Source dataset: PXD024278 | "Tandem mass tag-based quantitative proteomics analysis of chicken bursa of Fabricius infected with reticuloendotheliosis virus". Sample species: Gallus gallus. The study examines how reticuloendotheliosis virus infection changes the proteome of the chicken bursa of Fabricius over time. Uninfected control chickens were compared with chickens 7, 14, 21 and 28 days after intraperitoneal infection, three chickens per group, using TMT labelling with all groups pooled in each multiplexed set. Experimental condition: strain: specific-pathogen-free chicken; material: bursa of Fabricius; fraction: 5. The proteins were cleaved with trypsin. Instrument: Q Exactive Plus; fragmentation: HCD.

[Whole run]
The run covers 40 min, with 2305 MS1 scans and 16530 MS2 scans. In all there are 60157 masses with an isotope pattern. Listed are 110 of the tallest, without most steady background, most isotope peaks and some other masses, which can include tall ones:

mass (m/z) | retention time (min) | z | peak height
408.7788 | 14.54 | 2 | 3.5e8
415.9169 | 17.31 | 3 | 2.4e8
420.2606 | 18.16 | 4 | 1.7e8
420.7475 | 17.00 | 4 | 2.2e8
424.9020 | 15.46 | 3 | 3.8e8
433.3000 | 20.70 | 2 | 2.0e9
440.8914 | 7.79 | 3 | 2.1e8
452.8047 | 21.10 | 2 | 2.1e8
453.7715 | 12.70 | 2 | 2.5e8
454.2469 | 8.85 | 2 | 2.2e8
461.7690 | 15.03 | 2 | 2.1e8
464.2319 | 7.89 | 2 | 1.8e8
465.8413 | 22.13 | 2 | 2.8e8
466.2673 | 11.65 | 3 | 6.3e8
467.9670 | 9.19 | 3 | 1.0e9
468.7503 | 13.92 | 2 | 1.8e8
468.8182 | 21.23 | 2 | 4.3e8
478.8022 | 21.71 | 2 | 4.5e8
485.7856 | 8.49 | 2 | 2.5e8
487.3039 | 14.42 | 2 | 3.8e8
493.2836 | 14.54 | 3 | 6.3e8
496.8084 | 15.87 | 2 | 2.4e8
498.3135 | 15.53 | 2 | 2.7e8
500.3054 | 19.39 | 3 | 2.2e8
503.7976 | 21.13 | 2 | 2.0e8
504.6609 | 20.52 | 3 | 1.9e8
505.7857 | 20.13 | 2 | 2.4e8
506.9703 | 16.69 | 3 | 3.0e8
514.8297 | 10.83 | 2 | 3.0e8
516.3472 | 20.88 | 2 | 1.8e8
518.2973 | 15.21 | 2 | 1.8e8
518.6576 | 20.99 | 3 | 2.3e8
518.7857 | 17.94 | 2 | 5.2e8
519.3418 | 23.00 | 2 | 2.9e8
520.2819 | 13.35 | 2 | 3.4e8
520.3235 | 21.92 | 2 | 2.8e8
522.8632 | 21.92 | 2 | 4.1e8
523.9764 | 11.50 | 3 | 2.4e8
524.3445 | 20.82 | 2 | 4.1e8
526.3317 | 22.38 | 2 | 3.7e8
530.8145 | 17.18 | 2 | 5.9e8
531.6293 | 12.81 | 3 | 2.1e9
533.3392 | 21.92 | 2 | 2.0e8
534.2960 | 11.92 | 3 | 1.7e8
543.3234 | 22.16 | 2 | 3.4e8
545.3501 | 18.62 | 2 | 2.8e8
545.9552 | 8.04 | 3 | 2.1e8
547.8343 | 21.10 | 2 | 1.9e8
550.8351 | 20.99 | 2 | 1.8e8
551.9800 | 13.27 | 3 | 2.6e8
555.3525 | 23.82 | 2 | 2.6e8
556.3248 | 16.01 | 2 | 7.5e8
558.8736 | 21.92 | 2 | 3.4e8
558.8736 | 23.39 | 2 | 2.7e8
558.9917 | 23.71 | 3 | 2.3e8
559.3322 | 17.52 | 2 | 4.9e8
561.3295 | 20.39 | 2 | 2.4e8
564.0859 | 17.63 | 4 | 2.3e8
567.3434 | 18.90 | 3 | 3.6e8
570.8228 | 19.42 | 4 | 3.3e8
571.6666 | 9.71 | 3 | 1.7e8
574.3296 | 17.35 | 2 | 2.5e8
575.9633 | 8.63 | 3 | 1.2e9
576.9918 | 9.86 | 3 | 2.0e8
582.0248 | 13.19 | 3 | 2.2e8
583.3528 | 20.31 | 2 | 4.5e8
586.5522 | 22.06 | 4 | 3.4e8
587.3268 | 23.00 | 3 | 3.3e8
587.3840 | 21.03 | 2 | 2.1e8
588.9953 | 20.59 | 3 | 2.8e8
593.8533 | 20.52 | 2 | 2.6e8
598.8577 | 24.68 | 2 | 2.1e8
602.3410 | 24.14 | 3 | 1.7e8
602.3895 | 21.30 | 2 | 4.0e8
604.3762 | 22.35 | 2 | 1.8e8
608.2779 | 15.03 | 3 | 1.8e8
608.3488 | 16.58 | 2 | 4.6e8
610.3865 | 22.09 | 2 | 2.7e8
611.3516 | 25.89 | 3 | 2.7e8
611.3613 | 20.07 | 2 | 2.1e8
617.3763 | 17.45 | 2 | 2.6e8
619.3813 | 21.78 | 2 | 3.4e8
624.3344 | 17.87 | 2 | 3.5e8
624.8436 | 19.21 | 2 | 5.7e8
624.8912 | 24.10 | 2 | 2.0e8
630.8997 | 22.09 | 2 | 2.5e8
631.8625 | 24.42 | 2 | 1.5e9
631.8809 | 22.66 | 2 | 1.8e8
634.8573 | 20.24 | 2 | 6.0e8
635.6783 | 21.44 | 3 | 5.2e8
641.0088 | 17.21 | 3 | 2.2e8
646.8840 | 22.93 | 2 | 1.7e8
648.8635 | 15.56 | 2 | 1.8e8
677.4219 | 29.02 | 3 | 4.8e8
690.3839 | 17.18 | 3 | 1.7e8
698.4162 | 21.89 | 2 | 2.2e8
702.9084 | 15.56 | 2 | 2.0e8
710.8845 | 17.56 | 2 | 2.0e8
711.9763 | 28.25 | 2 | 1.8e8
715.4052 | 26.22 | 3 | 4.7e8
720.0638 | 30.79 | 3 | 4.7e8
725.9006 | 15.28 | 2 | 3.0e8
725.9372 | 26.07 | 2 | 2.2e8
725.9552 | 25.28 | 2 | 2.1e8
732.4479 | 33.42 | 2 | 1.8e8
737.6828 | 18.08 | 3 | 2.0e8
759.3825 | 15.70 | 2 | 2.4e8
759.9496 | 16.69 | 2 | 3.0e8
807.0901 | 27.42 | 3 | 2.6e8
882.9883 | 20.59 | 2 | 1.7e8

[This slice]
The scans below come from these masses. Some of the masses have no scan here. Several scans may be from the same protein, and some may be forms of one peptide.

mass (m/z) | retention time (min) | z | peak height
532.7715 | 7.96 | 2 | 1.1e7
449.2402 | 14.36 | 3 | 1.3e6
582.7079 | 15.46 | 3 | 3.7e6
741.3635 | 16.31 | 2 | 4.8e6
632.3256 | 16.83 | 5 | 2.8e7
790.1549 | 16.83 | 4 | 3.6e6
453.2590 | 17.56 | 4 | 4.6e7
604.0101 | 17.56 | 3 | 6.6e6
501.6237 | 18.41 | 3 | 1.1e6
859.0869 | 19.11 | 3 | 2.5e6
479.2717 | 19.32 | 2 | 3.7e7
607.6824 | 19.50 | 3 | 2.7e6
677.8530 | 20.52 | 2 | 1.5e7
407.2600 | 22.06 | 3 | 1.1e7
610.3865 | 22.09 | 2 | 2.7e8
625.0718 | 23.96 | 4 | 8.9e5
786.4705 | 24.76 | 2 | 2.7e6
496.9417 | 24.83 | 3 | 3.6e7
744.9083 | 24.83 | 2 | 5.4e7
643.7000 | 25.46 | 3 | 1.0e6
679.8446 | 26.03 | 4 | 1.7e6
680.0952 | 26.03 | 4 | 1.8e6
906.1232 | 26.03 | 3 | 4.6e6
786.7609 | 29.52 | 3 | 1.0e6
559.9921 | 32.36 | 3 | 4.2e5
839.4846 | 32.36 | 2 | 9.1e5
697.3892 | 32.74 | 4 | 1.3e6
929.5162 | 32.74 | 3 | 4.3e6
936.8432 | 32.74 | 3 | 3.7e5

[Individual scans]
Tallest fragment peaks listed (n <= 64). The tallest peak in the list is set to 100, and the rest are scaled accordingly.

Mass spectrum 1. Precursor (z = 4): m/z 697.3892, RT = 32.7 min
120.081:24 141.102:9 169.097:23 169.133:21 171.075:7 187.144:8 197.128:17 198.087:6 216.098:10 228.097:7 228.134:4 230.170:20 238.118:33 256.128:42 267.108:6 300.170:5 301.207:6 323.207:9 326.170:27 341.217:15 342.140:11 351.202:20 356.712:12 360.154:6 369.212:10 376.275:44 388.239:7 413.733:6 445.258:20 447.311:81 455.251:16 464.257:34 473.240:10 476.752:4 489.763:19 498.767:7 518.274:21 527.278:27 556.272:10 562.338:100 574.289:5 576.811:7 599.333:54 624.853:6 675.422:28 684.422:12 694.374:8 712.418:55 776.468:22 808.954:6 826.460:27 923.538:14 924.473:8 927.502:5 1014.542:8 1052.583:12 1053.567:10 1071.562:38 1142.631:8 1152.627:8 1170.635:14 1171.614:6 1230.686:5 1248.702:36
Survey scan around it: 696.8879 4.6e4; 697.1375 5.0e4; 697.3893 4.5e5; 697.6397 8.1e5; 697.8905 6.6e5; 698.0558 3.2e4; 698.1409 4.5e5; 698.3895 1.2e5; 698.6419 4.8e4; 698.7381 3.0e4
Proposed peptide: (tmt)-ASGPGLNTSGVPASLPVEFTIDAK(tmt)
Confidence: confident
Other possibilities: none
From: Filamin (Q90WF1)
Identified fragments:
ion	m/z
Imm-F	120.081
PA-CO internal	141.102
PA internal	169.097
VP-CO internal	169.133
VP internal	197.128
NT-H2O internal	198.087
NT internal	216.098
LN internal	228.134
whole tag	230.170
PAS-H2O internal	238.118
PAS internal	256.128
b1	301.207
PVE internal	326.170
PASL internal	369.212
y1	376.275
b2	388.239
b3	445.258
y2	447.311
PVEF internal	473.240
y3	562.338
PVEFT internal	574.289
b5	599.333
y9++	624.853
y4	675.422
a6	684.422
b6	712.418
y5	776.468
y13++	808.954
b7	826.460
y6	923.538
b8	927.502
b9	1014.542
y7	1052.583
b10	1071.562
a11	1142.631
b11-H2O	1152.627
b11	1170.635
y9-H2O	1230.686
y9	1248.702

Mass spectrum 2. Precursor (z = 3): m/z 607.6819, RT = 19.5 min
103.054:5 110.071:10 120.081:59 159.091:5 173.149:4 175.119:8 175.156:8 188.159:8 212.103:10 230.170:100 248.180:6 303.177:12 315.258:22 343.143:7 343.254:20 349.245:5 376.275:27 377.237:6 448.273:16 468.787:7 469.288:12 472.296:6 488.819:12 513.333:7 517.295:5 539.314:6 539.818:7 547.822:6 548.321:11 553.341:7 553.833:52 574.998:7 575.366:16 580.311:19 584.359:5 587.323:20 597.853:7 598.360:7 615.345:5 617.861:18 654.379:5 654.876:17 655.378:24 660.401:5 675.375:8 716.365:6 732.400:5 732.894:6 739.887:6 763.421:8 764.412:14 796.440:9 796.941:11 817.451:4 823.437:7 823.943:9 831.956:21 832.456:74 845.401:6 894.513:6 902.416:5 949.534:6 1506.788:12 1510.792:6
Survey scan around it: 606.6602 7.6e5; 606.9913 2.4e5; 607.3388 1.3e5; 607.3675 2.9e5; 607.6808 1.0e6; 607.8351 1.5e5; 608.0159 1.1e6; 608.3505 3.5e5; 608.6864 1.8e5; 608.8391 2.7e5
Proposed peptide: (tmt)-LEDEEGWK(tmt)K(tmt)
Confidence: confident
Other possibilities: none
From: Gem-associated protein 2 (GEMIN2, A0A8V0XY21)
Identified fragments:
ion	m/z
Imm-W	159.091
whole tag	230.170
a1	315.258
b1	343.254
y1	376.275
b2	472.296
y4++	488.819
y5++	553.341
b3	587.323
y6++	617.861
y7++	675.375
b4	716.365
b5	845.401

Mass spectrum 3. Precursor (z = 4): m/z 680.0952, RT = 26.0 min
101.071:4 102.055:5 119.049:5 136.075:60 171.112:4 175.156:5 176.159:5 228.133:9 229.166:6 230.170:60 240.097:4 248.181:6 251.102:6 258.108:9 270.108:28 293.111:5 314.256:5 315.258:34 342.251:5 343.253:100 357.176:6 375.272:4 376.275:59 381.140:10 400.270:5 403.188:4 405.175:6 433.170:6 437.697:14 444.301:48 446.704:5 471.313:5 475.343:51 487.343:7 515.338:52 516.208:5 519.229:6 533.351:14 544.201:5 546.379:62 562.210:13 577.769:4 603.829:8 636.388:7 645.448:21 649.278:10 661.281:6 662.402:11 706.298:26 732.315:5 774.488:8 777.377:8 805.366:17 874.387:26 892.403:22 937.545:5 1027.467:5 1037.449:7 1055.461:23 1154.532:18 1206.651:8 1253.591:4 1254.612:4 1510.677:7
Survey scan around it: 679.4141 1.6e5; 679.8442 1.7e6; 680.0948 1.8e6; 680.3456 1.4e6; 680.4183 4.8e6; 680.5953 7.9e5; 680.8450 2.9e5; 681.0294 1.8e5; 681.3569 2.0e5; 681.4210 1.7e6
Proposed peptide: (tmt)-DGSC(cam)GVSYVVQEPGDYEVAVK(tmt) via the M+1 peak
Confidence: confident
Other possibilities: none
From: Filamin (Q90WF1)
Identified fragments:
ion	m/z
Imm-Q	101.071
Imm-E	102.055
Imm-Y	136.075
VA internal	171.112
VQ internal	228.133
whole tag	230.170
QE-H2O internal	240.097
SY internal	251.102
QE internal	258.108
PGD internal	270.108
YE internal	293.111
VQE internal	357.176
y1	376.275
PGDY internal	433.170
y2	475.343
y3	546.379
PGDYE internal	562.210
y9++	603.829
y4	645.448
b4	649.278
PGDYEV internal	661.281
b5	706.298
y5	774.488
a6	777.377
b6	805.366
b7-H2O	874.387
b7	892.403
y6	937.545
a8	1027.467
b8-H2O	1037.449
b8	1055.461
b9	1154.532
y9	1206.651
b10	1253.591

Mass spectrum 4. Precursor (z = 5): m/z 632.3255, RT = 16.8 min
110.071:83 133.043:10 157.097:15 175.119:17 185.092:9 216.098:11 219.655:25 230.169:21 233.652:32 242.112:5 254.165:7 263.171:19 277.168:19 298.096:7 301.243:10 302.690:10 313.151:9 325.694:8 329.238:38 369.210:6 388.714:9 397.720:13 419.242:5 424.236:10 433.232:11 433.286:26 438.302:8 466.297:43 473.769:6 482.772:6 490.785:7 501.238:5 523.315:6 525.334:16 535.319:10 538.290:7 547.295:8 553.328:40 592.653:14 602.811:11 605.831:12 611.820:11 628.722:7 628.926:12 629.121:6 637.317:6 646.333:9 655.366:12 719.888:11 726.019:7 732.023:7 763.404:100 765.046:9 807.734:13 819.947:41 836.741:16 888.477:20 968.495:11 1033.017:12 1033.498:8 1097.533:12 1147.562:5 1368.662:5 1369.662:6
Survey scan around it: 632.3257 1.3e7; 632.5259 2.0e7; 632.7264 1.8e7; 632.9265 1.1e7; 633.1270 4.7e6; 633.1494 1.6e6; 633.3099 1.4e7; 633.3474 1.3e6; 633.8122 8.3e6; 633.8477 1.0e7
Proposed peptide: (tmt)-VHSPSGAVEEC(cam)HISEVTEDK(tmt)YAVR
Confidence: confident
Other possibilities: none
From: Filamin (Q90WF1)
Identified fragments:
ion	m/z
Imm-H	110.071
Imm-C(cam)	133.043
SP-CO internal	157.097
y1	175.119
SP internal	185.092
SGA internal	216.098
whole tag	230.169
b2++	233.652
PSG internal	242.112
b3++	277.168
C(cam)H internal	298.096
a1	301.243
PSGA internal	313.151
b4++	325.694
b1	329.238
b5++	369.210
b6-H2O++	388.714
b6++	397.720
b7-H2O++	424.236
a2	438.302
b2	466.297
b8-H2O++	473.769
b8++	482.772
y6++	490.785
a3	525.334
b3-H2O	535.319
b9-H2O++	538.290
b9++	547.295
b3	553.328
y13+++	592.653
b10-H2O++	602.811
y8++	605.831
b10++	611.820
precursor-H2O^5	628.722
precursor-H2O^5 isotope	628.926
precursor-H2O^5 2nd isotope	629.121
y9++	655.366
y10++	719.888
y16+++	732.023
y11++	763.404
y17+++	765.046
y19+++	807.734
y12++	819.947
y20+++	836.741
y13++	888.477
y14++	968.495
y15++	1033.017
y16++	1097.533

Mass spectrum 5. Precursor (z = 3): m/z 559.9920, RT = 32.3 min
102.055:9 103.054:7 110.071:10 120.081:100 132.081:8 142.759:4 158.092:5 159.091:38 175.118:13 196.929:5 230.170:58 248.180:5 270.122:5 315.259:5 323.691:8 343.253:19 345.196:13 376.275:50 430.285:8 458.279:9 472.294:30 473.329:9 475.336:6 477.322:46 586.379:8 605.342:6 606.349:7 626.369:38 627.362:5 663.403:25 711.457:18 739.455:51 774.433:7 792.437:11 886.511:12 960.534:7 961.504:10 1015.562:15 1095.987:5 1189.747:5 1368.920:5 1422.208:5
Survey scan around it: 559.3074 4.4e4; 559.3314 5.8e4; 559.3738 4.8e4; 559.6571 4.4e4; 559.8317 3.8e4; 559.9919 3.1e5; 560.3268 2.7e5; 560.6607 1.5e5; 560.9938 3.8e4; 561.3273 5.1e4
Proposed peptide: (tmt)-IEPGLFEWTK(tmt)
Confidence: confident
Other possibilities: none
From: Ubiquitin associated and SH3 domain containing B (UBASH3B, A0A8V1ABG4)
Identified fragments:
ion	m/z
Imm-E	102.055
Imm-F	120.081
Imm-W	159.091
whole tag	230.170
a1	315.259
y3-NH3++	323.691
b1	343.253
y1	376.275
b2	472.294
y2	477.322
b4	626.369
y3	663.403
a5	711.457
b5	739.455
y4-H2O	774.433
y4	792.437
b6	886.511
b7	1015.562

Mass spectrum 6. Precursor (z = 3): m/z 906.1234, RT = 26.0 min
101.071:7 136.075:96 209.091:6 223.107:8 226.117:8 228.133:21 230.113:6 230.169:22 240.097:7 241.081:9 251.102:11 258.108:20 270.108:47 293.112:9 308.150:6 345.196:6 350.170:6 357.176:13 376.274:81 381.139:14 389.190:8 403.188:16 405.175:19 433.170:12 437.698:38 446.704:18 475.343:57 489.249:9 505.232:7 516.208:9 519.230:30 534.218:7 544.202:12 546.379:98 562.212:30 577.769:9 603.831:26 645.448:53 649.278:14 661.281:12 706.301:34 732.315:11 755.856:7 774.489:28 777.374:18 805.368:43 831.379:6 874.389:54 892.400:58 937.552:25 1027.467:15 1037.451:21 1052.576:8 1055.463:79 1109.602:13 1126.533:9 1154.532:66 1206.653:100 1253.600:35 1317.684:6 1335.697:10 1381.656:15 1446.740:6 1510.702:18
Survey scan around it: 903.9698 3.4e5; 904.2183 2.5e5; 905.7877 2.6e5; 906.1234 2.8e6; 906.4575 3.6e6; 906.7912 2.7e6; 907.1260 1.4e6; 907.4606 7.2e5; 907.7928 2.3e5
Proposed peptide: (tmt)-DGSC(cam)GVSYVVQEPGDYEVAVK(tmt)
Confidence: confident
Other possibilities: none
From: Filamin (Q90WF1)
Identified fragments:
ion	m/z
Imm-Q	101.071
Imm-Y	136.075
SY-CO internal	223.107
VQ internal	228.133
QE-CO internal	230.113
whole tag	230.169
QE-H2O internal	240.097
SY internal	251.102
QE internal	258.108
PGD internal	270.108
YE internal	293.112
b1	345.196
VSY internal	350.170
VQE internal	357.176
y1	376.274
PGDY internal	433.170
y2	475.343
b3	489.249
y3	546.379
PGDYE internal	562.212
y9++	603.831
y4	645.448
b4	649.278
PGDYEV internal	661.281
b5	706.301
y5	774.489
a6	777.374
b6	805.368
b7-H2O	874.389
b7	892.400
y6	937.552
a8	1027.467
b8-H2O	1037.451
y7	1052.576
b8	1055.463
y8	1109.602
a9	1126.533
b9	1154.532
y9	1206.653
b10	1253.600
y10-H2O	1317.684
y10	1335.697
b11	1381.656
b12	1510.702

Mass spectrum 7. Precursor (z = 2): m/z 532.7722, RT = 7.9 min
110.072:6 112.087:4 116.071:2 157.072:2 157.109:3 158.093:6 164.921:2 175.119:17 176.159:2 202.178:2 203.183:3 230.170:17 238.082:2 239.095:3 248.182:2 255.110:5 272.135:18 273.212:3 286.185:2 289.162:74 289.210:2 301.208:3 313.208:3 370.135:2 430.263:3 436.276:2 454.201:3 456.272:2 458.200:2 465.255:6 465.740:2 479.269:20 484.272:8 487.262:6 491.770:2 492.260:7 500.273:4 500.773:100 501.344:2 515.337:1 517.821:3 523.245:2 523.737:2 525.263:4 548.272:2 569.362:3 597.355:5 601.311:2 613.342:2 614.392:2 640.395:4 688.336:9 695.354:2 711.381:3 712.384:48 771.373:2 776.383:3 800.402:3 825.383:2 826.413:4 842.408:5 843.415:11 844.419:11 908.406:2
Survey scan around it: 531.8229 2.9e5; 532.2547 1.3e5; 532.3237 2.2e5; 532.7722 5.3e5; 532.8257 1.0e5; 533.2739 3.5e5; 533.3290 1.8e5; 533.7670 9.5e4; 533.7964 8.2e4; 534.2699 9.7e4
Proposed peptide: (tmt)-M(ox)GNLDNR
Confidence: confident
Other possibilities: none
From: ATP-binding cassette sub-family D member 3 (ABCD3, Q5F4B9)
Identified fragments:
ion	m/z
Imm-R-NH3	112.087
y1-H2O	157.109
y1-NH3	158.093
y1	175.119
whole tag	230.170
y2-NH3	272.135
y2	289.162
b3-CH4SO	484.272
precursor-CH4SO++	500.773
b3	548.272
b4-CH4SO	597.355
y6	688.336
b5-CH4SO	712.384
b5	776.383

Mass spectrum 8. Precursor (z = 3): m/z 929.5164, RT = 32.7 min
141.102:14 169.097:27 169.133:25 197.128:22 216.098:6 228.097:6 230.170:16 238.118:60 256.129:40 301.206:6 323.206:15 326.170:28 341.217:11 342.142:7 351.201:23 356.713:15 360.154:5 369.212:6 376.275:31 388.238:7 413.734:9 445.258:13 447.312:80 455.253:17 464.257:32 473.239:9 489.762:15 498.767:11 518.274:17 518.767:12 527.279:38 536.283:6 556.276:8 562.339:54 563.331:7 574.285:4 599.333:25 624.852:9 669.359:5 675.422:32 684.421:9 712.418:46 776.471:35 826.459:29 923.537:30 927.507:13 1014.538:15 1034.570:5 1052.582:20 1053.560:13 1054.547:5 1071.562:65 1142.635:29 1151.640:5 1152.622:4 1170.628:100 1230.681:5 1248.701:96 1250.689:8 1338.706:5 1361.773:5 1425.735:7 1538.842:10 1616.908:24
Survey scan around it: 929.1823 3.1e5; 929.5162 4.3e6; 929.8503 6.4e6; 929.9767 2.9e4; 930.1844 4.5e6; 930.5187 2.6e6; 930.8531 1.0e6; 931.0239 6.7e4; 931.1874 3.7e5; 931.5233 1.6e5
The same neutral mass as scan 1, at another charge and at about the same time. The peaks in common include that scan's y2, y3, y4, y5, y6, y7, y9 and y9++.
Proposed peptide: (tmt)-ASGPGLNTSGVPASLPVEFTIDAK(tmt)
Confidence: confident
Other possibilities: none
From: Filamin (Q90WF1)
Identified fragments:
ion	m/z
PA-CO internal	141.102
PA internal	169.097
VP-CO internal	169.133
VP internal	197.128
NT internal	216.098
whole tag	230.170
PAS-H2O internal	238.118
PAS internal	256.129
b1	301.206
PVE internal	326.170
PASL internal	369.212
y1	376.275
b2	388.238
b3	445.258
y2	447.312
PVEF internal	473.239
y3	562.339
PVEFT internal	574.285
b5	599.333
y9++	624.852
y4	675.422
a6	684.421
b6	712.418
y5	776.471
b7	826.459
y6	923.537
b8	927.507
b9	1014.538
y7-H2O	1034.570
y7	1052.582
b10	1071.562
a11	1142.635
y8	1151.640
b11-H2O	1152.622
b11	1170.628
y9-H2O	1230.681
y9	1248.701
b13	1338.706
y10	1361.773
b15	1538.842
y13	1616.908

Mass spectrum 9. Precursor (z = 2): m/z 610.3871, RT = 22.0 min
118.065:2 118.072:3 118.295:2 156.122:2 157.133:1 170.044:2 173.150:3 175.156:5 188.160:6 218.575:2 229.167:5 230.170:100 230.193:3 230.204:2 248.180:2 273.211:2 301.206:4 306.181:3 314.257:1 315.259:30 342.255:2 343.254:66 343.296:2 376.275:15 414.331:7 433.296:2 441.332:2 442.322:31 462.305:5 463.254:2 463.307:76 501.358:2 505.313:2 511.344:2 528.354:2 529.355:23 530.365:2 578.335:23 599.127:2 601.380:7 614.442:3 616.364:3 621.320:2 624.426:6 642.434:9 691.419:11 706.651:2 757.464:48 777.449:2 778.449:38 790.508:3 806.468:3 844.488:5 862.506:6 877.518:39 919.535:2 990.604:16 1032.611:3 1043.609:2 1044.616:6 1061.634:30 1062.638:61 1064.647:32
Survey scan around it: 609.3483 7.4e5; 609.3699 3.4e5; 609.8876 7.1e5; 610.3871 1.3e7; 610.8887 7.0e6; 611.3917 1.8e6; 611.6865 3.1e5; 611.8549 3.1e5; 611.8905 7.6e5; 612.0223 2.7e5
Proposed peptide: (tmt)-LVSIDSK(tmt)
Confidence: confident
Other possibilities: none
From: Filamin (Q90WF1)
Identified fragments:
ion	m/z
whole tag	230.170
a1	315.259
b1	343.254
y1	376.275
a2	414.331
b2	442.322
y2	463.307
a3	501.358
b3-H2O	511.344
b3	529.355
y3	578.335
precursor-H2O++	601.380
a4	614.442
b4-H2O	624.426
b4	642.434
y4	691.419
b5	757.464
y5	778.449
b6	844.488
y6	877.518

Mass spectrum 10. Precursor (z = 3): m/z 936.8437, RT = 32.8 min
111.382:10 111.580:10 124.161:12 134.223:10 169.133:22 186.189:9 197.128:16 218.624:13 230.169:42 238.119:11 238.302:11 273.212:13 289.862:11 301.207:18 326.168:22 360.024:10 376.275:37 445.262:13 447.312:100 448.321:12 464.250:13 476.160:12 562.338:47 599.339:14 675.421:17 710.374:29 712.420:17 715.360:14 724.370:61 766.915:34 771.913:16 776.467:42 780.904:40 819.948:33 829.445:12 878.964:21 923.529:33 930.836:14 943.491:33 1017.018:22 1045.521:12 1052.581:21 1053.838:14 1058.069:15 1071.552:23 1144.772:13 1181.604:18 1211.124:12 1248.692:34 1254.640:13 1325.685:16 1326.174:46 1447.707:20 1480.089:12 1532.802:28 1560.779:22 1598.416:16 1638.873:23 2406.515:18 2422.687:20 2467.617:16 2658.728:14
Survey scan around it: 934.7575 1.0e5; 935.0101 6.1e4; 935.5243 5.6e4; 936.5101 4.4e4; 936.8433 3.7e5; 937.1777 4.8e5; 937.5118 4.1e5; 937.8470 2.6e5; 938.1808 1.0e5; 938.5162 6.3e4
Proposed peptide: unknown

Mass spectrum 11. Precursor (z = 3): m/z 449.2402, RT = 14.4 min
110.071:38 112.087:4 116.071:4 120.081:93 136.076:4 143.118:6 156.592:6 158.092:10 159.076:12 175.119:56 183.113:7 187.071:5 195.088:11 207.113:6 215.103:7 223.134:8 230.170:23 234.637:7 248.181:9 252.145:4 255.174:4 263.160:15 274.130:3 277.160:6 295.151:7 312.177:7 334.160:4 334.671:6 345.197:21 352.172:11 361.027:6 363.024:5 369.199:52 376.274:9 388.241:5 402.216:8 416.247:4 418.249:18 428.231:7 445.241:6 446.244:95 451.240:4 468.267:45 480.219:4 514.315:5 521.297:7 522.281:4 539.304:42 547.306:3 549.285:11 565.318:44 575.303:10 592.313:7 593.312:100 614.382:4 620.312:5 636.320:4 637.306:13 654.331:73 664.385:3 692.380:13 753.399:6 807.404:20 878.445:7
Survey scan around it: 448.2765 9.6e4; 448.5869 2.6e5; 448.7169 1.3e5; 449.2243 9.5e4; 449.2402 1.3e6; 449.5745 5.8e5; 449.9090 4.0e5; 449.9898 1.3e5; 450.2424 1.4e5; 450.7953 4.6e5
Proposed peptide: (tmt)-DTFVN(deam)AVGHR
Confidence: confident
Other possibilities: none
From: Enoyl-CoA delta isomerase 1, mitochondrial (ECI1, A0A8V0YYX3)
Identified fragments:
ion	m/z
Imm-H	110.071
Imm-R-NH3	112.087
Imm-F	120.081
y2++	156.592
y1-NH3	158.092
N(deam)A-CO internal	159.076
y1	175.119
N(deam)A internal	187.071
GH internal	195.088
VN(deam) internal	215.103
whole tag	230.170
y4++	234.637
y2-NH3	295.151
y2	312.177
b1	345.197
y3-NH3	352.172
y3	369.199
a2	418.249
b2-H2O	428.231
b2	446.244
y4-NH3	451.240
y4	468.267
y5-NH3	522.281
y5	539.304
a3	565.318
b3-H2O	575.303
b3	593.312
y6-NH3	637.306
y6	654.331
a4	664.385
b4	692.380
y7	753.399
b5	807.404
b6	878.445

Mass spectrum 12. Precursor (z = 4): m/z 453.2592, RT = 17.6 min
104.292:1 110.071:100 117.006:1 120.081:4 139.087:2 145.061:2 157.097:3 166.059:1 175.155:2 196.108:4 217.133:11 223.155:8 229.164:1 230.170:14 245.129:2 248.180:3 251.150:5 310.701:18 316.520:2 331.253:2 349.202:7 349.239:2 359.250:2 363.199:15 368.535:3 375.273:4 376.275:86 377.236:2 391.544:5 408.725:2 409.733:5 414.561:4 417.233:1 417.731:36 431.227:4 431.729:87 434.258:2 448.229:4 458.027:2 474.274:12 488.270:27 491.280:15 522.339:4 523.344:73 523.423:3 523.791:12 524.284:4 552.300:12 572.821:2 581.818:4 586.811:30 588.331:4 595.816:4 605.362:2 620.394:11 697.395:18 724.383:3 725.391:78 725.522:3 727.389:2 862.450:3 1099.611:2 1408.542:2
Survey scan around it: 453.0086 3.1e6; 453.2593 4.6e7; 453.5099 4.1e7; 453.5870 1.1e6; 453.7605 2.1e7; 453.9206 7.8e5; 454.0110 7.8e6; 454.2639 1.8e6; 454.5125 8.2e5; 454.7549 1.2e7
Proposed peptide: (tmt)-FGGPHHIAGSPFK(tmt)
Confidence: confident
Other possibilities: none
From: Filamin (Q90WF1)
Identified fragments:
ion	m/z
Imm-H	110.071
Imm-F	120.081
GS internal	145.061
PF-CO internal	217.133
HI-CO internal	223.155
whole tag	230.170
PF internal	245.129
HI internal	251.150
y3++	310.701
a1	349.239
y1-NH3	359.250
b5++	363.199
b9+++	368.535
y1	376.275
b1	377.236
y6-NH3++	409.733
b6++	431.729
b2	434.258
b7++	488.270
b3	491.280
y2	523.344
b8++	523.791
b9++	552.300
b10-H2O++	586.811
b4	588.331
b10++	595.816
y3	620.394
a5	697.395
b5	725.391
b6	862.450

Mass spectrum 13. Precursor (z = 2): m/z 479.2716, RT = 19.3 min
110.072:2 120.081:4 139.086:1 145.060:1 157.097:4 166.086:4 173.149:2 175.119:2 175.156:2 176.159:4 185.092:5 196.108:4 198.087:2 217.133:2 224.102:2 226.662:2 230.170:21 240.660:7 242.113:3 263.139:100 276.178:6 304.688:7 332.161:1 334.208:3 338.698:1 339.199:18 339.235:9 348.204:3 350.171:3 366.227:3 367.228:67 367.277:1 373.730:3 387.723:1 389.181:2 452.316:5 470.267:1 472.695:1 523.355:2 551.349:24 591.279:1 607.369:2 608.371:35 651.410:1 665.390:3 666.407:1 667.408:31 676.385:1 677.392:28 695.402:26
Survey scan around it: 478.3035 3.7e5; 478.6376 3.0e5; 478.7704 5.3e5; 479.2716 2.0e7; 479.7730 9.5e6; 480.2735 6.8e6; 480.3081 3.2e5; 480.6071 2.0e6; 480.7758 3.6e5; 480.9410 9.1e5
Proposed peptide: (tmt)-HIAGSPF
Confidence: probable
Other possibilities: none
From: Filamin (Q90WF1)
Identified fragments:
ion	m/z
Imm-H	110.072
Imm-F	120.081
GS internal	145.060
SP-CO internal	157.097
y1	166.086
SP internal	185.092
GSP-H2O internal	224.102
whole tag	230.170
GSP internal	242.113
y2	263.139
b4++	304.688
y3-H2O	332.161
b5-H2O++	339.199
a1	339.235
b5++	348.204
y3	350.171
b1	367.228
b6-H2O++	387.723
y4-H2O	389.181
a2	452.316
precursor-H2O++	470.267
a3	523.355
b3	551.349
b4	608.371
a5	667.408
b5-H2O	677.392
b5	695.402

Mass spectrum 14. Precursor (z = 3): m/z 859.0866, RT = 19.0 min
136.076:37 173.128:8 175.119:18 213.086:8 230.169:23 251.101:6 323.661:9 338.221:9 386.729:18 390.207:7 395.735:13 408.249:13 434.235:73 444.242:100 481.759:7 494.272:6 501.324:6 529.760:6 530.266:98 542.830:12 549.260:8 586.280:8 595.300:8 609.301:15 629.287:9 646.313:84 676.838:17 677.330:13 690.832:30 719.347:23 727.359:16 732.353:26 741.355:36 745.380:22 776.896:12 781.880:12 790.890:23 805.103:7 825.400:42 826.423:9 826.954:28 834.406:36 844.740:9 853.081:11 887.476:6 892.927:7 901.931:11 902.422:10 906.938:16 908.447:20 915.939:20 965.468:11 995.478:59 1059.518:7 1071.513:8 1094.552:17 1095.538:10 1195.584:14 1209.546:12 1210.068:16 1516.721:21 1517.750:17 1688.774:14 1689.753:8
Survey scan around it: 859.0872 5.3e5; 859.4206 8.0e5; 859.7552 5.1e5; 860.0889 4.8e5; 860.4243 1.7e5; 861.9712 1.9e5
Proposed peptide: (tmt)-ASIRDN(deam)GDGTYTVSYVPDTTGR
Confidence: confident
Other possibilities: none
From: Filamin (Q90WF1)
Identified fragments:
ion	m/z
Imm-Y	136.076
y1	175.119
PD internal	213.086
whole tag	230.169
SY internal	251.101
y6++	323.661
b5++	386.729
y4	434.235
b6++	444.242
b3	501.324
b8++	530.266
y5	549.260
b10++	609.301
y6-NH3	629.287
y6	646.313
b11++	690.832
b12-H2O++	732.353
b12++	741.355
y7	745.380
b13-H2O++	781.880
b13++	790.890
b14-H2O++	825.400
b14++	834.406
precursor-H2O+++	853.081
b6	887.476
b15-H2O++	906.938
y8	908.447
b15++	915.939
b16++	965.468
y9	995.478
b8	1059.518
b18++	1071.513
y10	1094.552
y11	1195.584
y14	1516.721
y16	1688.774

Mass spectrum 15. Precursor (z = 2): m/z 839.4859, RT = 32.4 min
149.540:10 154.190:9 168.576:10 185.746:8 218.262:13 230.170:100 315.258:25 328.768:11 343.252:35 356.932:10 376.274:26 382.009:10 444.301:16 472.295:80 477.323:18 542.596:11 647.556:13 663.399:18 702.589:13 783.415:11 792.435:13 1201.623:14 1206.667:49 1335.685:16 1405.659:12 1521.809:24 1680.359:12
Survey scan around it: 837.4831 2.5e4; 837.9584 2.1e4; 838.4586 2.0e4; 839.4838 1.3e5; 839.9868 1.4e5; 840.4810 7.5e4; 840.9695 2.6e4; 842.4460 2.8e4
Same neutral mass as scan 5, in a different charge state and at about the same time. Recurring here: scan 5's b1, b2, y1, y2, y3 and y4.
Proposed peptide: (tmt)-IEPGLFEWTK(tmt)
Confidence: confident
Other possibilities: none
From: Ubiquitin associated and SH3 domain containing B (UBASH3B, A0A8V1ABG4)
Identified fragments:
ion	m/z
whole tag	230.170
a1	315.258
b1	343.252
y1	376.274
a2	444.301
b2	472.295
y2	477.323
y3	663.399
y4	792.435
y8	1206.667

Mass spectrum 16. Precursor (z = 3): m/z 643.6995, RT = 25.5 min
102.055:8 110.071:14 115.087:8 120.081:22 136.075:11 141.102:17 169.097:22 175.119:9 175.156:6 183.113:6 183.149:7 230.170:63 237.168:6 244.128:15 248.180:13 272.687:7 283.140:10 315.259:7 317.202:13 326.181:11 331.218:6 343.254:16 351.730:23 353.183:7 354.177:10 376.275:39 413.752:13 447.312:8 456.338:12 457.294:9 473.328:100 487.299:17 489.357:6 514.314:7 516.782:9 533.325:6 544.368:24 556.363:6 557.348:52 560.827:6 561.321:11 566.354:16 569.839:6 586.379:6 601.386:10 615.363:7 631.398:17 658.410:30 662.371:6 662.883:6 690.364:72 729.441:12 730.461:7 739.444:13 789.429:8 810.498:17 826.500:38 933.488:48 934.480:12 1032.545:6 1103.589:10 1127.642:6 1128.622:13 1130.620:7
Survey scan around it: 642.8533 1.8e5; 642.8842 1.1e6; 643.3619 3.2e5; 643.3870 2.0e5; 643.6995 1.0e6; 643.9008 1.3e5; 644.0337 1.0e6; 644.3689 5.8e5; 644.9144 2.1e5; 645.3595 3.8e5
Proposed peptide: not identified

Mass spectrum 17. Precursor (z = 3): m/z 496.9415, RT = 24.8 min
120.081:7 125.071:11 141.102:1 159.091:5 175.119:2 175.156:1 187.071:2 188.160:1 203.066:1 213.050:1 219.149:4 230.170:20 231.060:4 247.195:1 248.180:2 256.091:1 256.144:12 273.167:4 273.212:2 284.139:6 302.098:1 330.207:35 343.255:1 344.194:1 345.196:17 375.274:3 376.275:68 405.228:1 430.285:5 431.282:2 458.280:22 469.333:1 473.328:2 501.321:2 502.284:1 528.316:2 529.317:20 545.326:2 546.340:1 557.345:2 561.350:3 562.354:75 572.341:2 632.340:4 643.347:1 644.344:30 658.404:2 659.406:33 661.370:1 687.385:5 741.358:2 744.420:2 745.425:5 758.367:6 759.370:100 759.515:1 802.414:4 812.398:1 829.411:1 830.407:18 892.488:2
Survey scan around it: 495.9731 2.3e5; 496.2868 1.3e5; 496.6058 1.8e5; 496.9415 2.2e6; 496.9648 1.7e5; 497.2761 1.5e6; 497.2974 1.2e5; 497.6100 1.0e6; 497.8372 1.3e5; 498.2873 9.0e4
Proposed peptide: (tmt)-DLADDAPWK(tmt)
Confidence: confident
Other possibilities: none
From: Filamin (Q90WF1)
Identified fragments:
ion	m/z
Imm-W	159.091
AD internal	187.071
DD-CO internal	203.066
whole tag	230.170
DD internal	231.060
PW-CO internal	256.144
y2-NH3++	273.167
PW internal	284.139
ADD internal	302.098
y3++	330.207
b1	345.196
y1	376.275
a2	430.285
b2	458.280
a3	501.321
b3	529.317
y2-NH3	545.326
y2	562.354
b4	644.344
y3	659.406
b5-H2O	741.358
b5	759.370
a6	802.414
b6-H2O	812.398
b6	830.407

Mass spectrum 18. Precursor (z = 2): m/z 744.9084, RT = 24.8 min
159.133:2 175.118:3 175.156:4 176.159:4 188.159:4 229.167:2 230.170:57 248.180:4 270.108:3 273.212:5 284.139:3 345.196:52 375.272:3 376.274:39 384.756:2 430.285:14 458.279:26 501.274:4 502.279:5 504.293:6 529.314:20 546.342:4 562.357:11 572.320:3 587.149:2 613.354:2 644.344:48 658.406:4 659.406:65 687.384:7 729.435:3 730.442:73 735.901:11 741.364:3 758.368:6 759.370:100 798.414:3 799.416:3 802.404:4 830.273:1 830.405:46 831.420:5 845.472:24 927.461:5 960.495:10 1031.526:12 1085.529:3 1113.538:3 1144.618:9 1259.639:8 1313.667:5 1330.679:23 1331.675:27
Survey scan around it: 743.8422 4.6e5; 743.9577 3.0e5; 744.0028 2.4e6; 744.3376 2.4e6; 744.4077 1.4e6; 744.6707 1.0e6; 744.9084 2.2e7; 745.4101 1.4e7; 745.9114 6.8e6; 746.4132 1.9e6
The same neutral mass as scan 17, in a different charge state and at about the same time. Recurring here: scan 17's b2, b3, b4, b5, b6, y1, y2 and y3.
Proposed peptide: (tmt)-DLADDAPWK(tmt)
Confidence: confident
Other possibilities: none
From: Filamin (Q90WF1)
Identified fragments:
ion	m/z
whole tag	230.170
PW internal	284.139
b1	345.196
y1	376.274
a2	430.285
b2	458.279
b3	529.314
y2	562.357
b4	644.344
y3	659.406
y4	730.442
precursor-H2O++	735.901
b5-H2O	741.364
b5	759.370
b6	830.405
y5	845.472
b7	927.461
y6	960.495
y7	1031.526
b8	1113.538
y8	1144.618

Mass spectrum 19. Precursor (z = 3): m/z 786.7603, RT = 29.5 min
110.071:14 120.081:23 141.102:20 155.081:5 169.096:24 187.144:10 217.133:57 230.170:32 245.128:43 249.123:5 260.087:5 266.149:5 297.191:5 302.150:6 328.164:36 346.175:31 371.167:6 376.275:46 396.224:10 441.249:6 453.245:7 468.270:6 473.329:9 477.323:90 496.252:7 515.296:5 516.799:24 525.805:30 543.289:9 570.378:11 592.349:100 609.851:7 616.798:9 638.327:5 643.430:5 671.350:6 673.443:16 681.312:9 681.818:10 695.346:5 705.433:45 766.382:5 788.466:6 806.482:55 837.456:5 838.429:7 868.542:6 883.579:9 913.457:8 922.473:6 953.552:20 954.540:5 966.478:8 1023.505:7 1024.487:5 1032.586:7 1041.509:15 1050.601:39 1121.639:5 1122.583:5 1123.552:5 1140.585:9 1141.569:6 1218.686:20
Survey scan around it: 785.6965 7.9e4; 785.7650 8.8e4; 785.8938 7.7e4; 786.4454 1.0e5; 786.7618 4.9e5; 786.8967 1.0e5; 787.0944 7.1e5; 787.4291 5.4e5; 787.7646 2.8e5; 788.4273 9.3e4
Proposed peptide: AFGPGLQGGQAGVPAPFTIDTK(tmt)
Confidence: confident
Other possibilities: none
From: Filamin (Q90WF1)
Identified fragments:
ion	m/z
Imm-F	120.081
PA-CO internal	141.102
GP internal	155.081
PA internal	169.096
PF-CO internal	217.133
whole tag	230.170
PF internal	245.128
FT internal	249.123
PAP internal	266.149
FGP internal	302.150
PFT-H2O internal	328.164
PFT internal	346.175
QGGQ internal	371.167
y1	376.275
PGLQ internal	396.224
PGLQG internal	453.245
y6-H2O++	468.270
y2	477.323
a6	515.296
y7-H2O++	516.799
y7++	525.805
b6	543.289
y3	592.349
y9++	609.851
b7	671.350
y4	705.433
y5-H2O	788.466
y5	806.482
b10	913.457
y6	953.552
b11-H2O	966.478
b12-H2O	1023.505
b12-NH3	1024.487
y7-H2O	1032.586
b12	1041.509
y7	1050.601
y8	1121.639
b13-NH3	1123.552
b13	1140.585
y9	1218.686

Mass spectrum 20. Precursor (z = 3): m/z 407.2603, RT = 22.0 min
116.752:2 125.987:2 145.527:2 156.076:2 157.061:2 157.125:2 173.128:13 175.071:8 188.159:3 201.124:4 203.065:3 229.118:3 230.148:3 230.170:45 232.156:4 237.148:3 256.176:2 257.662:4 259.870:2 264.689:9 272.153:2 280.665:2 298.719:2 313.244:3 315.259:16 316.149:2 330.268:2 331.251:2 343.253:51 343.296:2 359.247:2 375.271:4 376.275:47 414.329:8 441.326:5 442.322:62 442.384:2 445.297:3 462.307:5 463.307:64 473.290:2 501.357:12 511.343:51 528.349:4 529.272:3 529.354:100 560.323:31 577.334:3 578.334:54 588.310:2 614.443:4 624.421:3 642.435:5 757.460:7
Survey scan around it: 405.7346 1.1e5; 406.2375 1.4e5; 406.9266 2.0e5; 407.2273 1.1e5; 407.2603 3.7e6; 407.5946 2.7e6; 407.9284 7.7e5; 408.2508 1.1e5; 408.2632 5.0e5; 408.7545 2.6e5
The same neutral mass as scan 9, in a different charge state and at about the same time. Recurring here: that scan's b1, b2, b3, b4, b5, y1, y2 and y3.
Proposed peptide: (tmt)-LVSIDSK(tmt)
Confidence: confident
Other possibilities: none
From: Filamin (Q90WF1)
Identified fragments:
ion	m/z
SI-CO internal	173.128
DS-CO internal	175.071
SI internal	201.124
DS internal	203.065
ID internal	229.118
whole tag	230.170
y2++	232.156
y3-H2O++	280.665
a1	315.259
SID internal	316.149
b1	343.253
y1-NH3	359.247
y1	376.275
a2	414.329
b2	442.322
y2-H2O	445.297
y2	463.307
a3	501.357
b3-H2O	511.343
b3	529.354
y3-H2O	560.323
y3	578.334
a4	614.443
b4-H2O	624.421
b4	642.435
b5	757.460

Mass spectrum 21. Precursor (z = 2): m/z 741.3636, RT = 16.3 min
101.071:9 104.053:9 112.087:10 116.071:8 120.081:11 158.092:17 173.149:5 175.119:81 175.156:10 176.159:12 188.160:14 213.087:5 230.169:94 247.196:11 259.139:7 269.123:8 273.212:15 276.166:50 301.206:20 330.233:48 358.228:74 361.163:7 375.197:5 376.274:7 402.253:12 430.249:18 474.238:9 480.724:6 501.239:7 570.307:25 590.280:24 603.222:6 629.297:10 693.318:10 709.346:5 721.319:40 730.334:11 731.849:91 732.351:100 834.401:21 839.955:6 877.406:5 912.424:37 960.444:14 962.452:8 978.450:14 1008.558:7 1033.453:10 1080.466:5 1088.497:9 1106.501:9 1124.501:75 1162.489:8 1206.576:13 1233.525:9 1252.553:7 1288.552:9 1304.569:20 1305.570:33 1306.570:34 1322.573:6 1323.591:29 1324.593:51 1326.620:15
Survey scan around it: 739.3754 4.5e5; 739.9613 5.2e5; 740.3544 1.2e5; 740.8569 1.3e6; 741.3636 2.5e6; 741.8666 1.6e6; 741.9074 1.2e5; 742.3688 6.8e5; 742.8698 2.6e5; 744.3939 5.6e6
Proposed peptide: (tmt)-QPN(deam)C(cam)FTVETR
Confidence: confident
Other possibilities: none
From: Filamin (Q90WF1)
Identified fragments:
ion	m/z
Imm-Q	101.071
Imm-R-NH3	112.087
Imm-F	120.081
y1-NH3	158.092
y1	175.119
PN(deam) internal	213.087
whole tag	230.169
y2-NH3	259.139
y2	276.166
a1	330.233
b1	358.228
b3	570.307
b4	730.334
b5	877.406
y7	912.424
b6-H2O	960.444
b6	978.450
y9-H2O	1106.501
y9	1124.501

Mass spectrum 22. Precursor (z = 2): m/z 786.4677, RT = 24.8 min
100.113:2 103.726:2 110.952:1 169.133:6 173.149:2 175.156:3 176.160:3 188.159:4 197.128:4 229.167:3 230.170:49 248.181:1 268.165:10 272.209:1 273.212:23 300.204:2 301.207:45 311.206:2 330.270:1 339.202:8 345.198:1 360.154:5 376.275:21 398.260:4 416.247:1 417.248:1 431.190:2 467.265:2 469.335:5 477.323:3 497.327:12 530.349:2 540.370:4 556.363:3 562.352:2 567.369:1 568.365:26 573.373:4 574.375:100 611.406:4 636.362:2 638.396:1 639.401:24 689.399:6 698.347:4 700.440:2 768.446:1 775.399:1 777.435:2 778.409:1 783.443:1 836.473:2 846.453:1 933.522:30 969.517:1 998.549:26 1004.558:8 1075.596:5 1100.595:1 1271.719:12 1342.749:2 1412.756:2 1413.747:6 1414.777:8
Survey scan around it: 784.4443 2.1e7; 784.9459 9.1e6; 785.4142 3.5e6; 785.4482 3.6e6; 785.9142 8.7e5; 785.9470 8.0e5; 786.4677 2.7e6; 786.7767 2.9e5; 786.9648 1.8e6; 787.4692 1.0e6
Proposed peptide: (tmt)-APVAAPFDPTK(tmt)
Confidence: probable
Other possibilities: none
From: Filamin (Q90WF1)
Identified fragments:
ion	m/z
PV-CO internal	169.133
PV internal	197.128
whole tag	230.170
PVA internal	268.165
a1	273.212
b1	301.207
PVAA internal	339.202
PFD internal	360.154
y1	376.275
b2	398.260
APFD internal	431.190
y6++	467.265
a3	469.335
y2	477.323
b3	497.327
a4	540.370
y3-H2O	556.363
b4	568.365
y3	574.375
a5	611.406
y10++	636.362
b5	639.401
y4	689.399
y5	836.473
y6	933.522
b8	998.549
y7	1004.558
y8	1075.596
y10	1271.719

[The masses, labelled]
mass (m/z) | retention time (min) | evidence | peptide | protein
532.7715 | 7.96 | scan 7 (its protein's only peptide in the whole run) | (tmt)-M(ox)GNLDNR | ABCD3 (rests on one peptide)
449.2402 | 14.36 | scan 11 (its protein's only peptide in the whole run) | (tmt)-DTFVN(deam)AVGHR | ECI1 (rests on one peptide)
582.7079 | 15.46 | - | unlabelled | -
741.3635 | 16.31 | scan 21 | (tmt)-QPN(deam)C(cam)FTVETR | Filamin (Q90WF1)
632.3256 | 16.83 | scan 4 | (tmt)-VHSPSGAVEEC(cam)HISEVTEDK(tmt)YAVR | Filamin (Q90WF1)
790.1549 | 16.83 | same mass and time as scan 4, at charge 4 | (tmt)-VHSPSGAVEEC(cam)HISEVTEDK(tmt)YAVR | Filamin (Q90WF1)
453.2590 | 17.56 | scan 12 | (tmt)-FGGPHHIAGSPFK(tmt) | Filamin (Q90WF1)
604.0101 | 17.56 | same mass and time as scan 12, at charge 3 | (tmt)-FGGPHHIAGSPFK(tmt) | Filamin (Q90WF1)
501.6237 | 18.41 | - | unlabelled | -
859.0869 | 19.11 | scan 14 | (tmt)-ASIRDN(deam)GDGTYTVSYVPDTTGR | Filamin (Q90WF1)
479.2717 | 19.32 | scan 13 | (tmt)-HIAGSPF | Filamin (Q90WF1)
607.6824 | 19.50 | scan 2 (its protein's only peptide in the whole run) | (tmt)-LEDEEGWK(tmt)K(tmt) | GEMIN2 (rests on one peptide)
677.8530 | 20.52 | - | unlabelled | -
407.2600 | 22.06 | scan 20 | (tmt)-LVSIDSK(tmt) | Filamin (Q90WF1)
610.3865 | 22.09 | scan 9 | (tmt)-LVSIDSK(tmt) | Filamin (Q90WF1)
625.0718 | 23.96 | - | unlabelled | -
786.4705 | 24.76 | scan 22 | (tmt)-APVAAPFDPTK(tmt) | Filamin (Q90WF1)
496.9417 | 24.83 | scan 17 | (tmt)-DLADDAPWK(tmt) | Filamin (Q90WF1)
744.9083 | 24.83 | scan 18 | (tmt)-DLADDAPWK(tmt) | Filamin (Q90WF1)
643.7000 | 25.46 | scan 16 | unlabelled | -
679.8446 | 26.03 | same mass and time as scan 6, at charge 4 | (tmt)-DGSC(cam)GVSYVVQEPGDYEVAVK(tmt) | Filamin (Q90WF1)
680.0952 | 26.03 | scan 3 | (tmt)-DGSC(cam)GVSYVVQEPGDYEVAVK(tmt) via the M+1 peak | Filamin (Q90WF1)
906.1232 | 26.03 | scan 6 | (tmt)-DGSC(cam)GVSYVVQEPGDYEVAVK(tmt) | Filamin (Q90WF1)
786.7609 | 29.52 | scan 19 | AFGPGLQGGQAGVPAPFTIDTK(tmt) | Filamin (Q90WF1)
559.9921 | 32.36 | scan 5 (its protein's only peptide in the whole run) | (tmt)-IEPGLFEWTK(tmt) | UBASH3B (rests on one peptide)
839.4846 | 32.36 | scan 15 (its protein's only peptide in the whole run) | (tmt)-IEPGLFEWTK(tmt) | UBASH3B (rests on one peptide)
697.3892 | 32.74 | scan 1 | (tmt)-ASGPGLNTSGVPASLPVEFTIDAK(tmt) | Filamin (Q90WF1)
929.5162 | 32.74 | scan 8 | (tmt)-ASGPGLNTSGVPASLPVEFTIDAK(tmt) | Filamin (Q90WF1)
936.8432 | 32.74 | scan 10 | unlabelled | -

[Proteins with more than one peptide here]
- Scans 1, 3, 4, 6, 8, 9, 12, 13, 14, 17, 18, 19, 20, 21 and 22: 11 peptides of Filamin (Q90WF1). These scans cover residues 20-28, 107-113, 1056-1077, 1136-1146, 1356-1365, 1540-1563, 1584-1605, 1891-1897, 2239-2259, 2317-2340 and 2450-2462 of its 2610 residues.